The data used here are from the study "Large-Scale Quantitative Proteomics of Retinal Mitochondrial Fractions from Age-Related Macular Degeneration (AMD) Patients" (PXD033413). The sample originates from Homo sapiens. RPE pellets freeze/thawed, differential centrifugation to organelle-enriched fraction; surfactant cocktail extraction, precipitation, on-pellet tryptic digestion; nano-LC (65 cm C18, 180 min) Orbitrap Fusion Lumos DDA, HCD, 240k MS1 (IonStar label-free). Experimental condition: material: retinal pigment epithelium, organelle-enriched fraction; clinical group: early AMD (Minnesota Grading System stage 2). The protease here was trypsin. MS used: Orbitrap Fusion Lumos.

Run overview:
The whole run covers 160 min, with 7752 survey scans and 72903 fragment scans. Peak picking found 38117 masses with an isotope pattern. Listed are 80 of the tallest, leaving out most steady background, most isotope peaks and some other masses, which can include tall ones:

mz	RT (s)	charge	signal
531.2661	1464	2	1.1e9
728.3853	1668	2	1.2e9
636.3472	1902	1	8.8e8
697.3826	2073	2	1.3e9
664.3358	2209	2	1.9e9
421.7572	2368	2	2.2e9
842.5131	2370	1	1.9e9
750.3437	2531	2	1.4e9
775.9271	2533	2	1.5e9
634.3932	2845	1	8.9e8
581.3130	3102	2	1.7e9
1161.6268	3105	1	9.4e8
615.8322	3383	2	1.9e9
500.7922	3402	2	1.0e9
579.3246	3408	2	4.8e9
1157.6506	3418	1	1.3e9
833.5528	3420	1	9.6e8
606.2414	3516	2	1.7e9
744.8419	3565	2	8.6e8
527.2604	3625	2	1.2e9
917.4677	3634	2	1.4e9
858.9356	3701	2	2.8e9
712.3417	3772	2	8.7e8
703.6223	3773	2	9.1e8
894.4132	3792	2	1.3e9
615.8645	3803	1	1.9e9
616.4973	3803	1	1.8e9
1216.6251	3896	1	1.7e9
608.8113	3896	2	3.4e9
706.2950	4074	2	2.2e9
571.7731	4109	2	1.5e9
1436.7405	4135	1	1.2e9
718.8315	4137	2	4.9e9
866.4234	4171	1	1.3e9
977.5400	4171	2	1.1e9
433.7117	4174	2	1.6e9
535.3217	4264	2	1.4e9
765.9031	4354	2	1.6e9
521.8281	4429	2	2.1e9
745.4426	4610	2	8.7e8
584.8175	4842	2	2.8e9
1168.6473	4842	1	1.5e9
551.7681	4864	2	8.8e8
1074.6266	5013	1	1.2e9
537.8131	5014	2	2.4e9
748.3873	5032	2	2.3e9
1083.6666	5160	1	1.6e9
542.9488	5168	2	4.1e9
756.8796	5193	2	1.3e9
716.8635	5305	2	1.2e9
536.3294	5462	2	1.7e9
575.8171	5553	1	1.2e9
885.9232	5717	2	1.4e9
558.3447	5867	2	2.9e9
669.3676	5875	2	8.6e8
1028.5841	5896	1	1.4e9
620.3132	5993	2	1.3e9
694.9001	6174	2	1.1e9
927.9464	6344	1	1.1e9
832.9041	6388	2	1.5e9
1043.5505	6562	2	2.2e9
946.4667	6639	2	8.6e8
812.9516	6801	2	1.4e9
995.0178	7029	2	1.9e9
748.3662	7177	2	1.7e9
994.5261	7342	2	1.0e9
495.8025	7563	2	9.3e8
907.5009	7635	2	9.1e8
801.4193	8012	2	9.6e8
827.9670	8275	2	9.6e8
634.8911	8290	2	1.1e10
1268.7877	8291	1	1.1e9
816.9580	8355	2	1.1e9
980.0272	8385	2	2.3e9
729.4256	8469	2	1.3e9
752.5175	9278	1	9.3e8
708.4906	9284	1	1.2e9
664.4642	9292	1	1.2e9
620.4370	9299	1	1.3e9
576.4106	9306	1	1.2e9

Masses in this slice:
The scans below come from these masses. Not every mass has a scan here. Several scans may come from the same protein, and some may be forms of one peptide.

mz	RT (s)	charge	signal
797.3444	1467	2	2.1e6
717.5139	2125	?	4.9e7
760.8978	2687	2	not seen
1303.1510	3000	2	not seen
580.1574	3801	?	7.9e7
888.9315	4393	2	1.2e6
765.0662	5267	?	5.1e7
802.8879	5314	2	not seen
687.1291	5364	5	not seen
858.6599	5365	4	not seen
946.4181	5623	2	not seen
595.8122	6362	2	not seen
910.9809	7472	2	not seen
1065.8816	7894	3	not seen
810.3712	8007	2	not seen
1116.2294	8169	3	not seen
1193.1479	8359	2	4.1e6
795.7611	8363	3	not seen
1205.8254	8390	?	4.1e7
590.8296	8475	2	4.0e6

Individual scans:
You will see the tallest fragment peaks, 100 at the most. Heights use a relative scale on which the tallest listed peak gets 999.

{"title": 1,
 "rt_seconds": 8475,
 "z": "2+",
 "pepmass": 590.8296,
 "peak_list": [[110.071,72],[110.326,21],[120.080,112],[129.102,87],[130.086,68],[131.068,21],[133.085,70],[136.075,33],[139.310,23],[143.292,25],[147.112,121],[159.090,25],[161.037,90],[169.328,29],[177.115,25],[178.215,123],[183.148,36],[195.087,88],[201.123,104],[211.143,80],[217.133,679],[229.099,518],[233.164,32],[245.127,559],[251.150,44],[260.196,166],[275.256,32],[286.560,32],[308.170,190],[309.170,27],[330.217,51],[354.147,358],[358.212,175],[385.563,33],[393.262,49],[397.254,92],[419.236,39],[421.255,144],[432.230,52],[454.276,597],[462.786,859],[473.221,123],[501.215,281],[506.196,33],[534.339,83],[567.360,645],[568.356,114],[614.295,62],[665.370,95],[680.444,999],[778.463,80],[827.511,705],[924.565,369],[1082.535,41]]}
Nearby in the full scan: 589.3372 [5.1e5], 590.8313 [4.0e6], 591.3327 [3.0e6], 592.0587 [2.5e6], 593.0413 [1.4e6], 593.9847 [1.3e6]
Leading candidate: C[Pyro-carbamidomethyl]IPFLIGHLK (likely)
From: Ventricular zone-expressed PH domain-containing protein homolog 1 (VEPH1, Q14D04), if the peptide is right
Annotation:
mz,ion
147.11,y1
260.20,y2
397.25,y3
454.28,y4
567.36,y5
680.44,y6
827.51,y7
924.57,y8
462.79,y8++
354.15,b3
501.22,b4
614.30,b5
129.10,y1-H2O
130.09,y1-NH3
229.10,a2
473.22,a4
183.15,int IP-CO
195.09,int GH
211.14,int IP
217.13,int PF-CO
245.13,int PF
251.15,int HL
308.17,int IGH
358.21,int IPF
421.26,int LIGH
665.37,int PFLIGH
110.07,Imm-H
120.08,Imm-F

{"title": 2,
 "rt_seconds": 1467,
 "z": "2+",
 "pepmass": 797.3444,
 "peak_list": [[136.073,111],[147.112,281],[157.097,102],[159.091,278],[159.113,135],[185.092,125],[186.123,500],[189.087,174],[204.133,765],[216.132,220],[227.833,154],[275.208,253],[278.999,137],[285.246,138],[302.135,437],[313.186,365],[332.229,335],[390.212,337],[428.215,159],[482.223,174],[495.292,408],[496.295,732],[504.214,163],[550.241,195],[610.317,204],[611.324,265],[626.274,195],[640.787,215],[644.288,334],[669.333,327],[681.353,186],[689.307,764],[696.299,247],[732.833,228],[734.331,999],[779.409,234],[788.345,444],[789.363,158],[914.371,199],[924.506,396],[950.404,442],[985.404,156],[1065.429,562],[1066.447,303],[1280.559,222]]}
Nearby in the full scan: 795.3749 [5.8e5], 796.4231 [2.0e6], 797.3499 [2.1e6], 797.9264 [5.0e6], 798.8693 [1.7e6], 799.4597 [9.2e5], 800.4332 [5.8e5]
Leading candidate: ESPSKDSEPSC[Carbamidomethyl]WGK (confident)
From: Plakophilin-4 (PKP4, Q99569)
Annotation:
mz,ion
147.11,y1
204.13,y2
390.21,y3
550.24,y4
734.33,y6
950.40,y8
1065.43,y9
1280.56,y11
640.79,y11++
689.31,y12++
732.83,y13++
644.29,b6
186.12,y2-H2O
626.27,b6-H2O
189.09,a2
788.35,parent-H2O++
157.10,int SP-CO
185.09,int SP
216.13,int SK
313.19,int PSK
428.22,int PSKD
159.09,Imm-W

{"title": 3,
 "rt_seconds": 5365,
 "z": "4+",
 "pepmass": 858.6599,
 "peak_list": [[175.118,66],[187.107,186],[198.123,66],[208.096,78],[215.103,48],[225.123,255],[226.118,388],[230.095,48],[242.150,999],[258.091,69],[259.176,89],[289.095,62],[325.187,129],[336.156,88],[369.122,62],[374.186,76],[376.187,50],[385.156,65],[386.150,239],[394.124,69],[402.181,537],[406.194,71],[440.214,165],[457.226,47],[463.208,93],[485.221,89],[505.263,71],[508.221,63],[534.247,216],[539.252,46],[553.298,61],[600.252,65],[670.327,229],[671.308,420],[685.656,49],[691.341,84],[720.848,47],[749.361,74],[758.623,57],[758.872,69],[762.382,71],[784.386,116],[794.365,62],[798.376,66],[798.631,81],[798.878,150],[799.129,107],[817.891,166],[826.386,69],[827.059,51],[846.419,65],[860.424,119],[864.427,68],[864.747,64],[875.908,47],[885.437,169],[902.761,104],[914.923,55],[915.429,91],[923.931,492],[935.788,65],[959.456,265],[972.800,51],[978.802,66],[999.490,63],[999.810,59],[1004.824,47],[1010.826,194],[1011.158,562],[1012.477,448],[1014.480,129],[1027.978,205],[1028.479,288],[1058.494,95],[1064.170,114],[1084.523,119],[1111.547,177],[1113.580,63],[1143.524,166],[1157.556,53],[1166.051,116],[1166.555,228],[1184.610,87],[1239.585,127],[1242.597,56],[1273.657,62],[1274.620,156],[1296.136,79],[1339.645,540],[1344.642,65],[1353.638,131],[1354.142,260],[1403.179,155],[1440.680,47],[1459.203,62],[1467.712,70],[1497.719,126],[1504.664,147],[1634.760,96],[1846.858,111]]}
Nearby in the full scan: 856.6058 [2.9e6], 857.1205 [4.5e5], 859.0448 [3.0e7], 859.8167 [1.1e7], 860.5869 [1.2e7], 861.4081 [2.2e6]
Leading candidate: LQC[Carbamidomethyl]PQVDLFYLHAPDHGTPVEETLHAC[Carbamidomethyl]QR (confident)
From: Aflatoxin B1 aldehyde reductase member 2 (AKR7A2, O43488)
Annotation:
mz,ion
175.12,y1
463.21,y3
534.25,y4
671.31,y5
336.16,y5++
784.39,y6
885.44,y7
1014.48,y8
1143.52,y9
1242.60,y10
1339.65,y11
670.33,y11++
1440.68,y12
720.85,y12++
1497.72,y13
749.36,y13++
1634.76,y14
817.89,y14++
1846.86,y16
923.93,y16++
959.46,y17++
1027.98,y18++
685.66,y18+++
1084.52,y19++
1166.05,y20++
1239.59,y21++
1296.14,y22++
864.43,y22+++
1353.64,y23++
902.76,y23+++
1403.18,y24++
935.79,y24+++
1010.83,y26+++
1064.17,y27+++
798.38,y27++++
242.15,b2
402.18,b3
914.92,y16-H2O++
915.43,y16-NH3++
1344.64,y23-H2O++
225.12,b2-NH3
385.16,b3-NH3
374.19,a3
187.11,int VD-CO
198.12,int PQ-CO
215.10,int VD
226.12,int PQ
230.10,int C[Carbamidomethyl]P-CO
258.09,int C[Carbamidomethyl]P
289.10,int QC[Carbamidomethyl]
325.19,int PQV
376.19,int DLF
386.15,int QC[Carbamidomethyl]P
440.21,int PQVD
485.22,int C[Carbamidomethyl]PQV
539.25,int DLFY
553.30,int PQVDL
798.63,y27++++ 13C
798.88,y27++++ 13C2
799.13,y27++++ 13C3
1011.16,y26+++ 13C
1028.48,y18++ 13C
1166.56,y20++ 13C
1354.14,y23++ 13C

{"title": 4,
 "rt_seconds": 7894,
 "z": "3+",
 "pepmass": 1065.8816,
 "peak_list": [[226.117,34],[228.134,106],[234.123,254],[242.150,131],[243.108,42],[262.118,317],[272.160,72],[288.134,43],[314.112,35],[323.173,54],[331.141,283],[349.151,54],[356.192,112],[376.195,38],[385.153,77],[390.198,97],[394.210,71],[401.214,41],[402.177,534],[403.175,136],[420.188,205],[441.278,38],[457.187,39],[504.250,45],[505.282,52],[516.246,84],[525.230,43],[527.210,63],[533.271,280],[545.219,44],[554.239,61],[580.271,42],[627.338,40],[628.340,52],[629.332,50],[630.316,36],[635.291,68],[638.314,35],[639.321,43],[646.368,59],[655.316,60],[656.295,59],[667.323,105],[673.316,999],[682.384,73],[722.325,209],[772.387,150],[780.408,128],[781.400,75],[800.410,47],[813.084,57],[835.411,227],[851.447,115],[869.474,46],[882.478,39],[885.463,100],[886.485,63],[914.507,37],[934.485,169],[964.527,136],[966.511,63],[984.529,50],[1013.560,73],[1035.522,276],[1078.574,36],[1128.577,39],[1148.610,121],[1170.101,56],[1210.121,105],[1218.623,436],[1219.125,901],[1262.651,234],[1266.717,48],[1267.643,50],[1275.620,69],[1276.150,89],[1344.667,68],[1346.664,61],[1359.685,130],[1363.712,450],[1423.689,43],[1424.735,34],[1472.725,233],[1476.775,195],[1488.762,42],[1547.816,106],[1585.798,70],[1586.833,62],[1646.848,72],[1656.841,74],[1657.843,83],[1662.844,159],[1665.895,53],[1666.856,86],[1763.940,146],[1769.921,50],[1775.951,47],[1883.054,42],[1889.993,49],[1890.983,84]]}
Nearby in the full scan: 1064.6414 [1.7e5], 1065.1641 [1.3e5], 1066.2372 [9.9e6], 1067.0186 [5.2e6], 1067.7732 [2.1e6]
Leading candidate: NFSAIINPPQAC[Carbamidomethyl]ILAIGASEDKLVPADNEK (confident)
From: Dihydrolipoyllysine-residue acetyltransferase component of pyruvate dehydrogenase complex, mitochondrial (DLAT, P10515)
Annotation:
mz,ion
390.20,y3
673.32,y6
772.39,y7
885.46,y8
1013.56,y9
1128.58,y10
1344.67,y12
1472.73,y14
1585.80,y15
1656.84,y16
1769.92,y17
1170.10,y22++
1218.62,y23++
262.12,b2
349.15,b3
420.19,b4
533.27,b5
656.30,y6-NH3
1210.12,y23-NH3++
331.14,b3-H2O
402.18,b4-H2O
516.25,b5-NH3
628.34,b6-H2O
1763.94,b17-NH3
234.12,a2
226.12,int PQ
228.13,int IN
272.16,int SAI
323.17,int PPQ
394.21,int PPQA
457.19,int PQAC[Carbamidomethyl]
527.21,int PADNE
554.24,int PPQAC[Carbamidomethyl]
667.32,int PPQAC[Carbamidomethyl]I
1219.13,y23++ 13C
1657.84,y16 13C
Likely co-fragmented peptide: LQNLDALTNLTVLSMQSNR (2+), giving b2 242.15, b3 356.19, y3 376.20, y4 504.25, y5 635.29, y6 722.33, y7 835.41, b8 869.47, y9 1035.52, y10 1148.61, y11 1262.65, y13 1476.78, y14 1547.82, y15 1662.84

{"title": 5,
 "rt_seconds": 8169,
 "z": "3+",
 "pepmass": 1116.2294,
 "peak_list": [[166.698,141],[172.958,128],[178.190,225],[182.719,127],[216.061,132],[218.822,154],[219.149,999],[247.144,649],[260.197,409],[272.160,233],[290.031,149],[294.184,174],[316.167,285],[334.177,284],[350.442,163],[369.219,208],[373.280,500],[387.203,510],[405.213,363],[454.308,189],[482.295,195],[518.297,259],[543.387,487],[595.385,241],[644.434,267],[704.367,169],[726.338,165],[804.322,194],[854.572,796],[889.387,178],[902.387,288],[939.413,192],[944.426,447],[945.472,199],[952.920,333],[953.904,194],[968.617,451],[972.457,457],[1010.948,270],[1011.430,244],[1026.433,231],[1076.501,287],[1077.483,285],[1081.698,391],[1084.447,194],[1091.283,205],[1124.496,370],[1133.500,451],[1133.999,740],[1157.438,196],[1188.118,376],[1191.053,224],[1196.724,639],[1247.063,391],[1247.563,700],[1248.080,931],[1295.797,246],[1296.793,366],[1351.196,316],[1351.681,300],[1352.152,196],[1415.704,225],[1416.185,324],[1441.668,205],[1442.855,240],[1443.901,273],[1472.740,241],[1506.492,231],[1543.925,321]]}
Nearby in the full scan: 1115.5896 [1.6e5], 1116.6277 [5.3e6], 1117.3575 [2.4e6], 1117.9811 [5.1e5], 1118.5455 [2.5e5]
Leading candidate: FVSAIEGMHPNQED[Dehydrated]HETFVDINPLTGIILK (likely); alternatively FVSAIEGMHPNQE[Dehydrated]DHETFVDINPLTGIILK (unlikely); alternatively FVSAIEGMHPNQEDHE[Dehydrated]TFVDINPLTGIILK (unlikely)
The peaks do not settle the modification site.
From: Lysosome membrane protein 2 (SCARB2, Q14108)
Annotation (first sequence):
mz,ion
260.20,y2
373.28,y3
543.39,y5
644.43,y6
854.57,y8
968.62,y9
1081.70,y10
1196.72,y11
1295.80,y12
1442.86,y13
1543.93,y14
1188.12,y21++
247.14,b2
334.18,b3
405.21,b4
518.30,b5
704.37,b7
972.46,b9
902.39,b16++
952.92,b17++
1133.50,b20++
1247.06,b22++
316.17,b3-H2O
387.20,b4-H2O
1124.50,b20-H2O++
219.15,a2
272.16,int SAI
482.30,int PLTGI
595.39,int PLTGII
1134.00,b20++ 13C
1247.56,b22++ 13C
1296.79,y12 13C

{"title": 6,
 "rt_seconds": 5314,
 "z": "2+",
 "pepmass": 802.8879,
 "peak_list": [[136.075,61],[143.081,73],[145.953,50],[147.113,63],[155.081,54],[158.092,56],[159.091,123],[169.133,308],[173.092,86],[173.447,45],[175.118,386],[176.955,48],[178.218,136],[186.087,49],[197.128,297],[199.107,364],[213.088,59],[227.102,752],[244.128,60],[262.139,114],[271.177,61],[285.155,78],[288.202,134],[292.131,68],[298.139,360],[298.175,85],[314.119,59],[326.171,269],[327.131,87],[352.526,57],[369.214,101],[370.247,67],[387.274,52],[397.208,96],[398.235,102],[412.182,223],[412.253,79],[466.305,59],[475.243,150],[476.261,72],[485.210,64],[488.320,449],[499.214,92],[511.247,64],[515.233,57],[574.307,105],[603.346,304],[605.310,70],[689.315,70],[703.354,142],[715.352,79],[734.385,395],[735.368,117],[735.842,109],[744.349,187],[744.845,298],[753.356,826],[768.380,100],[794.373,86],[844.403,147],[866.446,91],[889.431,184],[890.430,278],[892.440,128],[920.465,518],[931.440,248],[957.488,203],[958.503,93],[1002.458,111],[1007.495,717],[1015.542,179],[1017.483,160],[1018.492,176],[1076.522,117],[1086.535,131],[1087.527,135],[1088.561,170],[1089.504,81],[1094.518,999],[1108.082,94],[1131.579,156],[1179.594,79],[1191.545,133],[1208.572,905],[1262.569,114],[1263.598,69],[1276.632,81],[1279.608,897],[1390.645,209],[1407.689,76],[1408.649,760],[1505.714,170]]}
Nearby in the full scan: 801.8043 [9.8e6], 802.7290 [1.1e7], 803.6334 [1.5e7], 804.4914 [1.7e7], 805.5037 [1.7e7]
Leading candidate: VPEANSSWMDTVIR (confident)
From: Dihydrolipoyllysine-residue acetyltransferase component of pyruvate dehydrogenase complex, mitochondrial (DLAT, P10515)
Annotation:
mz,ion
175.12,y1
288.20,y2
387.27,y3
488.32,y4
603.35,y5
734.39,y6
920.47,y7
1007.50,y8
1094.52,y9
1208.57,y10
1279.61,y11
1408.65,y12
1505.71,y13
753.36,y13++
197.13,b2
326.17,b3
397.21,b4
511.25,b5
158.09,y1-NH3
271.18,y2-NH3
370.25,y3-NH3
1076.52,y9-H2O
1191.55,y10-NH3
1262.57,y11-NH3
1390.65,y12-H2O
744.35,y13-H2O++
744.85,y13-NH3++
169.13,a2
298.18,a3
369.21,a4
794.37,parent-NH3++
186.09,int AN
199.11,int PE-CO
227.10,int PE
298.14,int PEA
412.18,int PEAN
499.21,int PEANS
159.09,Imm-W
Likely co-fragmented peptide: GDGPWYYYETIDK (2+), giving y1 147.11, y2 262.14, b4 327.13, y5 605.31, y6 768.38, y7 931.44

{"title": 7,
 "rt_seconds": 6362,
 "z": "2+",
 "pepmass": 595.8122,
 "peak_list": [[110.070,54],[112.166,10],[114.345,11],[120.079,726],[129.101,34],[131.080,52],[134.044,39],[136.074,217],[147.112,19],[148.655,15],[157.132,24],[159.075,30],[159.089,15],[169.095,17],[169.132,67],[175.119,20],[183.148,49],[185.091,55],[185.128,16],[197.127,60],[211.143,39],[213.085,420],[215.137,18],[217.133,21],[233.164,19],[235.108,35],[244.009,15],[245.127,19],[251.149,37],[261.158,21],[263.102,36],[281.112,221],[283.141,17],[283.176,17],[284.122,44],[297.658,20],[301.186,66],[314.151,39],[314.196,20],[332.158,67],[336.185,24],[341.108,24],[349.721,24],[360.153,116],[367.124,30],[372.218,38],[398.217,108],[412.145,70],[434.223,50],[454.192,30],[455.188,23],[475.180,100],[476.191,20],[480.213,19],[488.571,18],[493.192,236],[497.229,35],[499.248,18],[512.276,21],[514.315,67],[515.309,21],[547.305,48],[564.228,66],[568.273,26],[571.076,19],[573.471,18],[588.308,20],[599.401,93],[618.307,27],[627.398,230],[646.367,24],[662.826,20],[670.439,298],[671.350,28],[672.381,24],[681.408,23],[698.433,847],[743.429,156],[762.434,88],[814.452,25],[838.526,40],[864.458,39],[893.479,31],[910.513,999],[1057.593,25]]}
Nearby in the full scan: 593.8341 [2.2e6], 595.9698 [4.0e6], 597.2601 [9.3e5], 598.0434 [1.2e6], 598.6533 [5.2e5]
Leading candidate: RPLFLAPDFD (confident)
From: Very-long-chain (3R)-3-hydroxyacyl-CoA dehydratase 3 (HACD3, Q9P035)
Annotation:
mz,ion
134.04,y1
281.11,y2
493.19,y4
564.23,y5
514.32,b4
627.40,b5
314.20,b5++
698.43,b6
349.72,b6++
910.51,b8
1057.59,b9
263.10,y2-H2O
475.18,y4-H2O
681.41,b6-NH3
893.48,b8-NH3
599.40,a5
670.44,a6
157.13,int LA-CO
169.10,int AP
183.15,int PL-CO
185.09,int PD-CO
185.13,int LA
211.14,int PL
213.09,int PD
233.16,int LF-CO
261.16,int LF
284.12,int APD
360.15,int PDF
120.08,Imm-F

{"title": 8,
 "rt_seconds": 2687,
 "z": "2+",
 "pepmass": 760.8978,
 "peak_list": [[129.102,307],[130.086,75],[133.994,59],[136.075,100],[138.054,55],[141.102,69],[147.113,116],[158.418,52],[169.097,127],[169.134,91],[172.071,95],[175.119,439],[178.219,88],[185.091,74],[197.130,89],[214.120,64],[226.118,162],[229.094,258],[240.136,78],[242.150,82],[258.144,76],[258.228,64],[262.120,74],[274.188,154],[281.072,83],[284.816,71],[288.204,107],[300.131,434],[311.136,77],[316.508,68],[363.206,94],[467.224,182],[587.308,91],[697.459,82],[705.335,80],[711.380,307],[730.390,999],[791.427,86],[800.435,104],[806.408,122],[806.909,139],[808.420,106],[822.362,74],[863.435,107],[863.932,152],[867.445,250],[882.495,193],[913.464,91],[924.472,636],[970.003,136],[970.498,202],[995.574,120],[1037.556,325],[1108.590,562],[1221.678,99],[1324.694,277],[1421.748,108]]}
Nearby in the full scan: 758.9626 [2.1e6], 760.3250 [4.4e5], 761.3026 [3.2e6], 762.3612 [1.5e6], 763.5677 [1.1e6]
Leading candidate: NGGAIALGHPLGGSGSR (confident)
From: 3-ketoacyl-CoA thiolase, mitochondrial (ACAA2, P42765)
Annotation:
mz,ion
175.12,y1
730.39,y8
867.45,y9
924.47,y10
1037.56,y11
1108.59,y12
1221.68,y13
172.07,b2
229.09,b3
300.13,b4
791.43,b9
467.22,b6-NH3
242.15,int GAI

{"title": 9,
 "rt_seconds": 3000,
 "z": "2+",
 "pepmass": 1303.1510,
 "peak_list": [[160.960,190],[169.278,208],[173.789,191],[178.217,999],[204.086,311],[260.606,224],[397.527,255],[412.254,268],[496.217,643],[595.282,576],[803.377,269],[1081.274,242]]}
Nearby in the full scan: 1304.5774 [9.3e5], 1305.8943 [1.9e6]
Leading candidate: TEHQVPSSVSSPDDAMVSPLKPAPK selected as M+1 (possible)
From: Cordon-bleu protein-like 1 (COBLL1, Q53SF7), if the peptide is right
Annotation:
mz,ion
412.25,y4
496.22,b4
595.28,b5

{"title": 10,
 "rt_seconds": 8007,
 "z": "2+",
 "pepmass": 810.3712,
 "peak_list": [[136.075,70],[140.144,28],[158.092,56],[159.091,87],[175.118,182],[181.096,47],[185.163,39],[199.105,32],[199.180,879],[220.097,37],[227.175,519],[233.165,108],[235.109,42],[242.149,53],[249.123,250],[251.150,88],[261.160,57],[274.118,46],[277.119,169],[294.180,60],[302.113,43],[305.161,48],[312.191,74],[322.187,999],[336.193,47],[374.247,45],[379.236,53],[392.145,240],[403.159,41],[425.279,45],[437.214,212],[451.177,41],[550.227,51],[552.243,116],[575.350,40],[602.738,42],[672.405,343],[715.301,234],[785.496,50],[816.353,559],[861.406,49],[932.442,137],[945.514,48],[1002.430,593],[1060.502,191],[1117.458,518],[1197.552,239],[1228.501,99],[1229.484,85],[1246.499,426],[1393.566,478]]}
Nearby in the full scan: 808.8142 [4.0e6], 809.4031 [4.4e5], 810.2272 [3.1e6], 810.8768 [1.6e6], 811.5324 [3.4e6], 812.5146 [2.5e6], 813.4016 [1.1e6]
Leading candidate: LLFEDWTYDDFR (confident)
From: Chitinase domain-containing protein 1 (CHID1, Q9BWS9)
Annotation:
mz,ion
175.12,y1
322.19,y2
437.21,y3
552.24,y4
715.30,y5
816.35,y6
1002.43,y7
1117.46,y8
1246.50,y9
1393.57,y10
227.18,b2
374.25,b3
158.09,y1-NH3
305.16,y2-NH3
550.23,y8-H2O++
1229.48,y9-NH3
199.18,a2
233.17,int LF-CO
249.12,int FE-CO
261.16,int LF
274.12,int DW-CO
277.12,int FE
302.11,int DW
392.15,int FED
403.16,int DWT
136.08,Imm-Y
159.09,Imm-W

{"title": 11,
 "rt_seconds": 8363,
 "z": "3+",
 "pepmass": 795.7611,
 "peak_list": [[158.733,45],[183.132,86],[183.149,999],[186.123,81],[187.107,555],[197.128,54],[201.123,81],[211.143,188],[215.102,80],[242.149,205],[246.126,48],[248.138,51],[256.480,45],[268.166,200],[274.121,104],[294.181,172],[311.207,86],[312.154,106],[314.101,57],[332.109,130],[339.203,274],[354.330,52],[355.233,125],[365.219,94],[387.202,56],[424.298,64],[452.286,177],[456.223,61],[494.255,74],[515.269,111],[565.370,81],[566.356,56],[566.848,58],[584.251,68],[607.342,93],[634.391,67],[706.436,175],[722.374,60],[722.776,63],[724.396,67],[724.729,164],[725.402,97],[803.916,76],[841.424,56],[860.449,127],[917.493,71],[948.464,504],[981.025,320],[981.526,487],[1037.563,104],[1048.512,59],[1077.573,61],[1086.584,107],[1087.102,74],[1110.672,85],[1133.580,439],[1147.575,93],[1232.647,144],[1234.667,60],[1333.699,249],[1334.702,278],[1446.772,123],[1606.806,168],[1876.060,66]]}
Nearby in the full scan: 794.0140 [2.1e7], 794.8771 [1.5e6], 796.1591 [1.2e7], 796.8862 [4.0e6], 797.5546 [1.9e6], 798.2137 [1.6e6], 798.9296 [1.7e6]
Leading candidate: DVPIGAIIC[Carbamidomethyl]ITVGKPEDIEAFK (confident)
From: Dihydrolipoyllysine-residue acetyltransferase component of pyruvate dehydrogenase complex, mitochondrial (DLAT, P10515)
Annotation:
mz,ion
294.18,y2
365.22,y3
494.26,y4
607.34,y5
722.37,y6
948.46,y8
1133.58,y10
1232.65,y11
1333.70,y12
1446.77,y13
1606.81,y14
803.92,y14++
860.45,y15++
981.03,y18++
1037.56,y19++
724.40,y20+++
215.10,b2
312.15,b3
1077.57,y20-NH3++
1234.67,b12-H2O
187.11,a2
242.15,int IGA
268.17,int PIG
339.20,int PIGA
355.23,int IGAI
387.20,int IIC[Carbamidomethyl]
452.29,int PIGAI
565.37,int PIGAII
584.25,int PEDIE
724.73,y20+++ 13C
981.53,y18++ 13C
1334.70,y12 13C

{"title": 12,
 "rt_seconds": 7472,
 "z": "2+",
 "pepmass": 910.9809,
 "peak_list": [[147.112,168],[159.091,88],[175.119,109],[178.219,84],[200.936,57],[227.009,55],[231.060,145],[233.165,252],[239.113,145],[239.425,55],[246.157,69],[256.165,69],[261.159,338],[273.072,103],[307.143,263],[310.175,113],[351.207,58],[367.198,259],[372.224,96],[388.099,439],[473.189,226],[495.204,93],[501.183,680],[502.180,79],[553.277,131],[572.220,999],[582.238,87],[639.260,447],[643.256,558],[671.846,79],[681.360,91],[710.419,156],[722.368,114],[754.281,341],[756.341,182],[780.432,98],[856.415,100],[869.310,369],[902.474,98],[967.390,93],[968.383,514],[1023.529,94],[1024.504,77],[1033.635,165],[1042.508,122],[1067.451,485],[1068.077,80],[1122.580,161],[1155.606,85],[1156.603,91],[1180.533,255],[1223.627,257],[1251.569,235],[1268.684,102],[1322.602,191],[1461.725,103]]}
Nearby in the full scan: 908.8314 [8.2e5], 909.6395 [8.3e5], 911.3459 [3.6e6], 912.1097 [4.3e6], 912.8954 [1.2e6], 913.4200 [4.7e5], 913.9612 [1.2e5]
Leading candidate: LFVTHTVDELLWGYK (confident)
From: Lysosome membrane protein 2 (SCARB2, Q14108)
Annotation:
mz,ion
147.11,y1
310.18,y2
367.20,y3
553.28,y4
1122.58,y9
1223.63,y10
1461.73,y12
261.16,b2
1042.51,b9
1155.61,b10
1268.68,b11
671.85,y11-H2O++
722.37,y12-H2O++
780.43,b7-H2O
1024.50,b9-H2O
233.17,a2
902.47,parent-NH3++
159.09,Imm-W
1156.60,b10 13C

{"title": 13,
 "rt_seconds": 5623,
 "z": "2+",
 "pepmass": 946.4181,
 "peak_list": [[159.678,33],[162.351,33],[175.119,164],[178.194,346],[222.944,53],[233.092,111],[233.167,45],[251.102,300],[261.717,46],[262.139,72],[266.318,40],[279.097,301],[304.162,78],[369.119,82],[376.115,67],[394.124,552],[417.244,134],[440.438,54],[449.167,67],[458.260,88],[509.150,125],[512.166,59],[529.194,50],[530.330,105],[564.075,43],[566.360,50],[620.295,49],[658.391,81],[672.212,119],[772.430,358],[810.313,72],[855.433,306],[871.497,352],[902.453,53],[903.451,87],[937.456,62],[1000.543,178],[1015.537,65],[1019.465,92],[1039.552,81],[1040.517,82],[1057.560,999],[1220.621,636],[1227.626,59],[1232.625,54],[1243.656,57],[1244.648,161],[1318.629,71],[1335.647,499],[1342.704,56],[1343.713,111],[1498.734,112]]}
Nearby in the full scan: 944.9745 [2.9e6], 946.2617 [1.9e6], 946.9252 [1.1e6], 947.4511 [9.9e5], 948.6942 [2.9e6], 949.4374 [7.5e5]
Leading candidate: YDDYDYGEVNQLLER (confident)
From: Sestrin-3 (SESN3, P58005) (or a close relative)
Annotation:
mz,ion
175.12,y1
304.16,y2
417.24,y3
530.33,y4
658.39,y5
772.43,y6
871.50,y7
1000.54,y8
1057.56,y9
1220.62,y10
1335.65,y11
1498.73,y12
279.10,b2
394.12,b3
672.21,b5
1039.55,y9-H2O
1318.63,y11-NH3
376.12,b3-H2O
251.10,a2
509.15,int DDYD
Likely co-fragmented peptide: FGEDVVEVIKDSNPVDK (2+), giving y2 262.14, b4 449.17, y4 458.26, y8 902.45, y9 1015.54, y11 1243.66

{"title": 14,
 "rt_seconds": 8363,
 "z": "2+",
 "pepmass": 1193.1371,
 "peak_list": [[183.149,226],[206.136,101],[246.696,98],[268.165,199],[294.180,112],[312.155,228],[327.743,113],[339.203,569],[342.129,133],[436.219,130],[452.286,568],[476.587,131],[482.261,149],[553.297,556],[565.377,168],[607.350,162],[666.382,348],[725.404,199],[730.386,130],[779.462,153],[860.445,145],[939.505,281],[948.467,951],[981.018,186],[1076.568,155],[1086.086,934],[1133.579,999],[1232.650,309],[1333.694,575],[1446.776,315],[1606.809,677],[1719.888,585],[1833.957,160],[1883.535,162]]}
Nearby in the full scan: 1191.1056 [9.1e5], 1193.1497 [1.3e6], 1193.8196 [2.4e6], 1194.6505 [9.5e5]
Same neutral mass as scan 11, in a different charge state and at about the same time. The peaks in common include that scan's y8, y10, y11, y12, y13, y14, y15++ and y18++.
Leading candidate: DVPIGAIIC[Carbamidomethyl]ITVGKPEDIEAFK (confident)
From: Dihydrolipoyllysine-residue acetyltransferase component of pyruvate dehydrogenase complex, mitochondrial (DLAT, P10515)
Annotation:
mz,ion
294.18,y2
607.35,y5
948.47,y8
1076.57,y9
1133.58,y10
1232.65,y11
1333.69,y12
1446.78,y13
1606.81,y14
1719.89,y15
860.45,y15++
981.02,y18++
1086.09,y20++
312.16,b3
482.26,b5
553.30,b6
666.38,b7
779.46,b8
939.51,b9
268.17,int PIG
339.20,int PIGA
342.13,int PED
452.29,int PIGAI

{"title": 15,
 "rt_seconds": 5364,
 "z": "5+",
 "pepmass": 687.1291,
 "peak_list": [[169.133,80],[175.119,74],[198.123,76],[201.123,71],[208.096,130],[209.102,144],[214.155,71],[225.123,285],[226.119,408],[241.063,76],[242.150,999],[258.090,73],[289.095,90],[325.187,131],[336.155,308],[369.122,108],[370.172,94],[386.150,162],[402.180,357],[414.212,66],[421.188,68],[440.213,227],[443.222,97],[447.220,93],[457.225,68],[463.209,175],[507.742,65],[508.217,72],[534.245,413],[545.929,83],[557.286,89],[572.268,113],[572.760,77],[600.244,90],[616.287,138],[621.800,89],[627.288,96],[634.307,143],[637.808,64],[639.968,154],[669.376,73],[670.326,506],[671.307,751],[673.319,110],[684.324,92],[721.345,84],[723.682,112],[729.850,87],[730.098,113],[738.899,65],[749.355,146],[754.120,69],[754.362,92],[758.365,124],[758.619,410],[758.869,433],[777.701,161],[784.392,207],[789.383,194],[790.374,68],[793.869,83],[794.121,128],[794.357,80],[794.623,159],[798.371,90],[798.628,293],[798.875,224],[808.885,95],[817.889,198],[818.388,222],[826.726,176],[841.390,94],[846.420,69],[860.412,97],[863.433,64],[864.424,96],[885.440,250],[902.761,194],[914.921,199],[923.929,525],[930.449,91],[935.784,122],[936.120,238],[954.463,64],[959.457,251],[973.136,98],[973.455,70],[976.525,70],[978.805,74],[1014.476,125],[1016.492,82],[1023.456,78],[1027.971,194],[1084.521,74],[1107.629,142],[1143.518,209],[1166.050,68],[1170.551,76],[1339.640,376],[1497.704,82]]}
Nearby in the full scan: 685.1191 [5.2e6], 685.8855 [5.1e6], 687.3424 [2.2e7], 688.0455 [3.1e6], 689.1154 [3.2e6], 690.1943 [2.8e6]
Same neutral mass as scan 3, at another charge and at about the same time. Shared peaks include scan 3's y16++, y17++, y18++, y19++, y20++, y22+++, y23+++ and y24+++.
Leading candidate: LQC[Carbamidomethyl]PQVDLFYLHAPDHGTPVEETLHAC[Carbamidomethyl]QR (confident)
From: Aflatoxin B1 aldehyde reductase member 2 (AKR7A2, O43488)
Annotation:
mz,ion
175.12,y1
463.21,y3
534.25,y4
671.31,y5
336.16,y5++
784.39,y6
885.44,y7
443.22,y7++
1014.48,y8
507.74,y8++
1143.52,y9
572.27,y9++
621.80,y10++
1339.64,y11
670.33,y11++
447.22,y11+++
1497.70,y13
749.36,y13++
817.89,y14++
923.93,y16++
616.29,y16+++
959.46,y17++
639.97,y17+++
1027.97,y18++
1084.52,y19++
1166.05,y20++
777.70,y20+++
826.73,y21+++
864.42,y22+++
902.76,y23+++
935.78,y24+++
242.15,b2
402.18,b3
627.29,b5
841.39,b7
954.46,b8
808.89,y14-H2O++
914.92,y16-H2O++
225.12,b2-NH3
214.16,a2
198.12,int PQ-CO
209.10,int HA
226.12,int PQ
258.09,int C[Carbamidomethyl]P
289.10,int QC[Carbamidomethyl]
325.19,int PQV
386.15,int QC[Carbamidomethyl]P
414.21,int YLH
440.21,int PQVD
508.22,int PDHGT
818.39,y14++ 13C
936.12,y24+++ 13C

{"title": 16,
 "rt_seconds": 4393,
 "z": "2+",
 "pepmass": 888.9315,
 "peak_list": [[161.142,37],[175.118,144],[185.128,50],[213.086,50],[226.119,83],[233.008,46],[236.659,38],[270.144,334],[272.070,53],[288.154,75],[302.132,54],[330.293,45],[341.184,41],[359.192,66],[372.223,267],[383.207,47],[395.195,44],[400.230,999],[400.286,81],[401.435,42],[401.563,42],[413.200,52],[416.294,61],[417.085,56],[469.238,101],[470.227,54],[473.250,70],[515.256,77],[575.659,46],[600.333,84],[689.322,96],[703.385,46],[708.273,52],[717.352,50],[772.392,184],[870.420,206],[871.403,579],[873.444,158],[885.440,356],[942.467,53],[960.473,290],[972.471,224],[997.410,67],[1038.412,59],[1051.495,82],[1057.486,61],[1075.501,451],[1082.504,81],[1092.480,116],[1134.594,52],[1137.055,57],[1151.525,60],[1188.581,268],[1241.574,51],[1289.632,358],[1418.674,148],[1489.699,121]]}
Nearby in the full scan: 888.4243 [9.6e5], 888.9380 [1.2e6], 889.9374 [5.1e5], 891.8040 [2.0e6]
Leading candidate: SSLAETLDSTGSLDPQR (confident)
From: Solute carrier family 23 member 2 (SLC23A2, Q9UGH3)
Annotation:
mz,ion
175.12,y1
400.23,y3
515.26,y4
772.39,y7
873.44,y8
960.47,y9
1075.50,y10
1188.58,y11
1289.63,y12
1418.67,y13
1489.70,y14
288.15,b3
359.19,b4
383.21,y3-NH3
942.47,y9-H2O
1057.49,y10-H2O
270.14,b3-H2O
341.18,b4-H2O
470.23,b5-H2O
185.13,int LA
213.09,int DP
226.12,int PQ
302.13,int AET
413.20,int SLDP

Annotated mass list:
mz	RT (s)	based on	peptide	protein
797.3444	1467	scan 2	ESPSKDSEPSC[Carbamidomethyl]WGK	PKP4
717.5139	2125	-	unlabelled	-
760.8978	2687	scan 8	NGGAIALGHPLGGSGSR	ACAA2
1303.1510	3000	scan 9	TEHQVPSSVSSPDDAMVSPLKPAPK selected as M+1 (uncertain)	COBLL1, if the peptide is right
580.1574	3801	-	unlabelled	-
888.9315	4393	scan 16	SSLAETLDSTGSLDPQR	SLC23A2
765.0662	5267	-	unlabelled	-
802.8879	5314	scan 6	VPEANSSWMDTVIR	DLAT
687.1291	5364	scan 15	LQC[Carbamidomethyl]PQVDLFYLHAPDHGTPVEETLHAC[Carbamidomethyl]QR	AKR7A2
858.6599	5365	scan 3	LQC[Carbamidomethyl]PQVDLFYLHAPDHGTPVEETLHAC[Carbamidomethyl]QR	AKR7A2
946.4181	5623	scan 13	YDDYDYGEVNQLLER	SESN3 (or a close relative)
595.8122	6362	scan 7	RPLFLAPDFD	HACD3
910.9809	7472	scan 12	LFVTHTVDELLWGYK	SCARB2
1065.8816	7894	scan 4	NFSAIINPPQAC[Carbamidomethyl]ILAIGASEDKLVPADNEK	DLAT
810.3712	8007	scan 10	LLFEDWTYDDFR	CHID1
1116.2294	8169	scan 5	FVSAIEGMHPNQED[Dehydrated]HETFVDINPLTGIILK (site uncertain)	SCARB2
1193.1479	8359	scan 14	DVPIGAIIC[Carbamidomethyl]ITVGKPEDIEAFK	DLAT
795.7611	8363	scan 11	DVPIGAIIC[Carbamidomethyl]ITVGKPEDIEAFK	DLAT
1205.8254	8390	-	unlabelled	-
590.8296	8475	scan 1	C[Pyro-carbamidomethyl]IPFLIGHLK (uncertain)	VEPH1, if the peptide is right

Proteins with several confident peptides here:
- Scans 4, 6, 11 and 14: 3 peptides of Dihydrolipoyllysine-residue acetyltransferase component of pyruvate dehydrogenase complex, mitochondrial (DLAT, P10515). These scans cover residues 156-177, 491-504 and 575-604 of its 647 residues.
- Scans 5 and 12: 2 peptides of Lysosome membrane protein 2 (SCARB2, Q14108). These scans cover residues 167-181 and 349-378 of its 478 residues.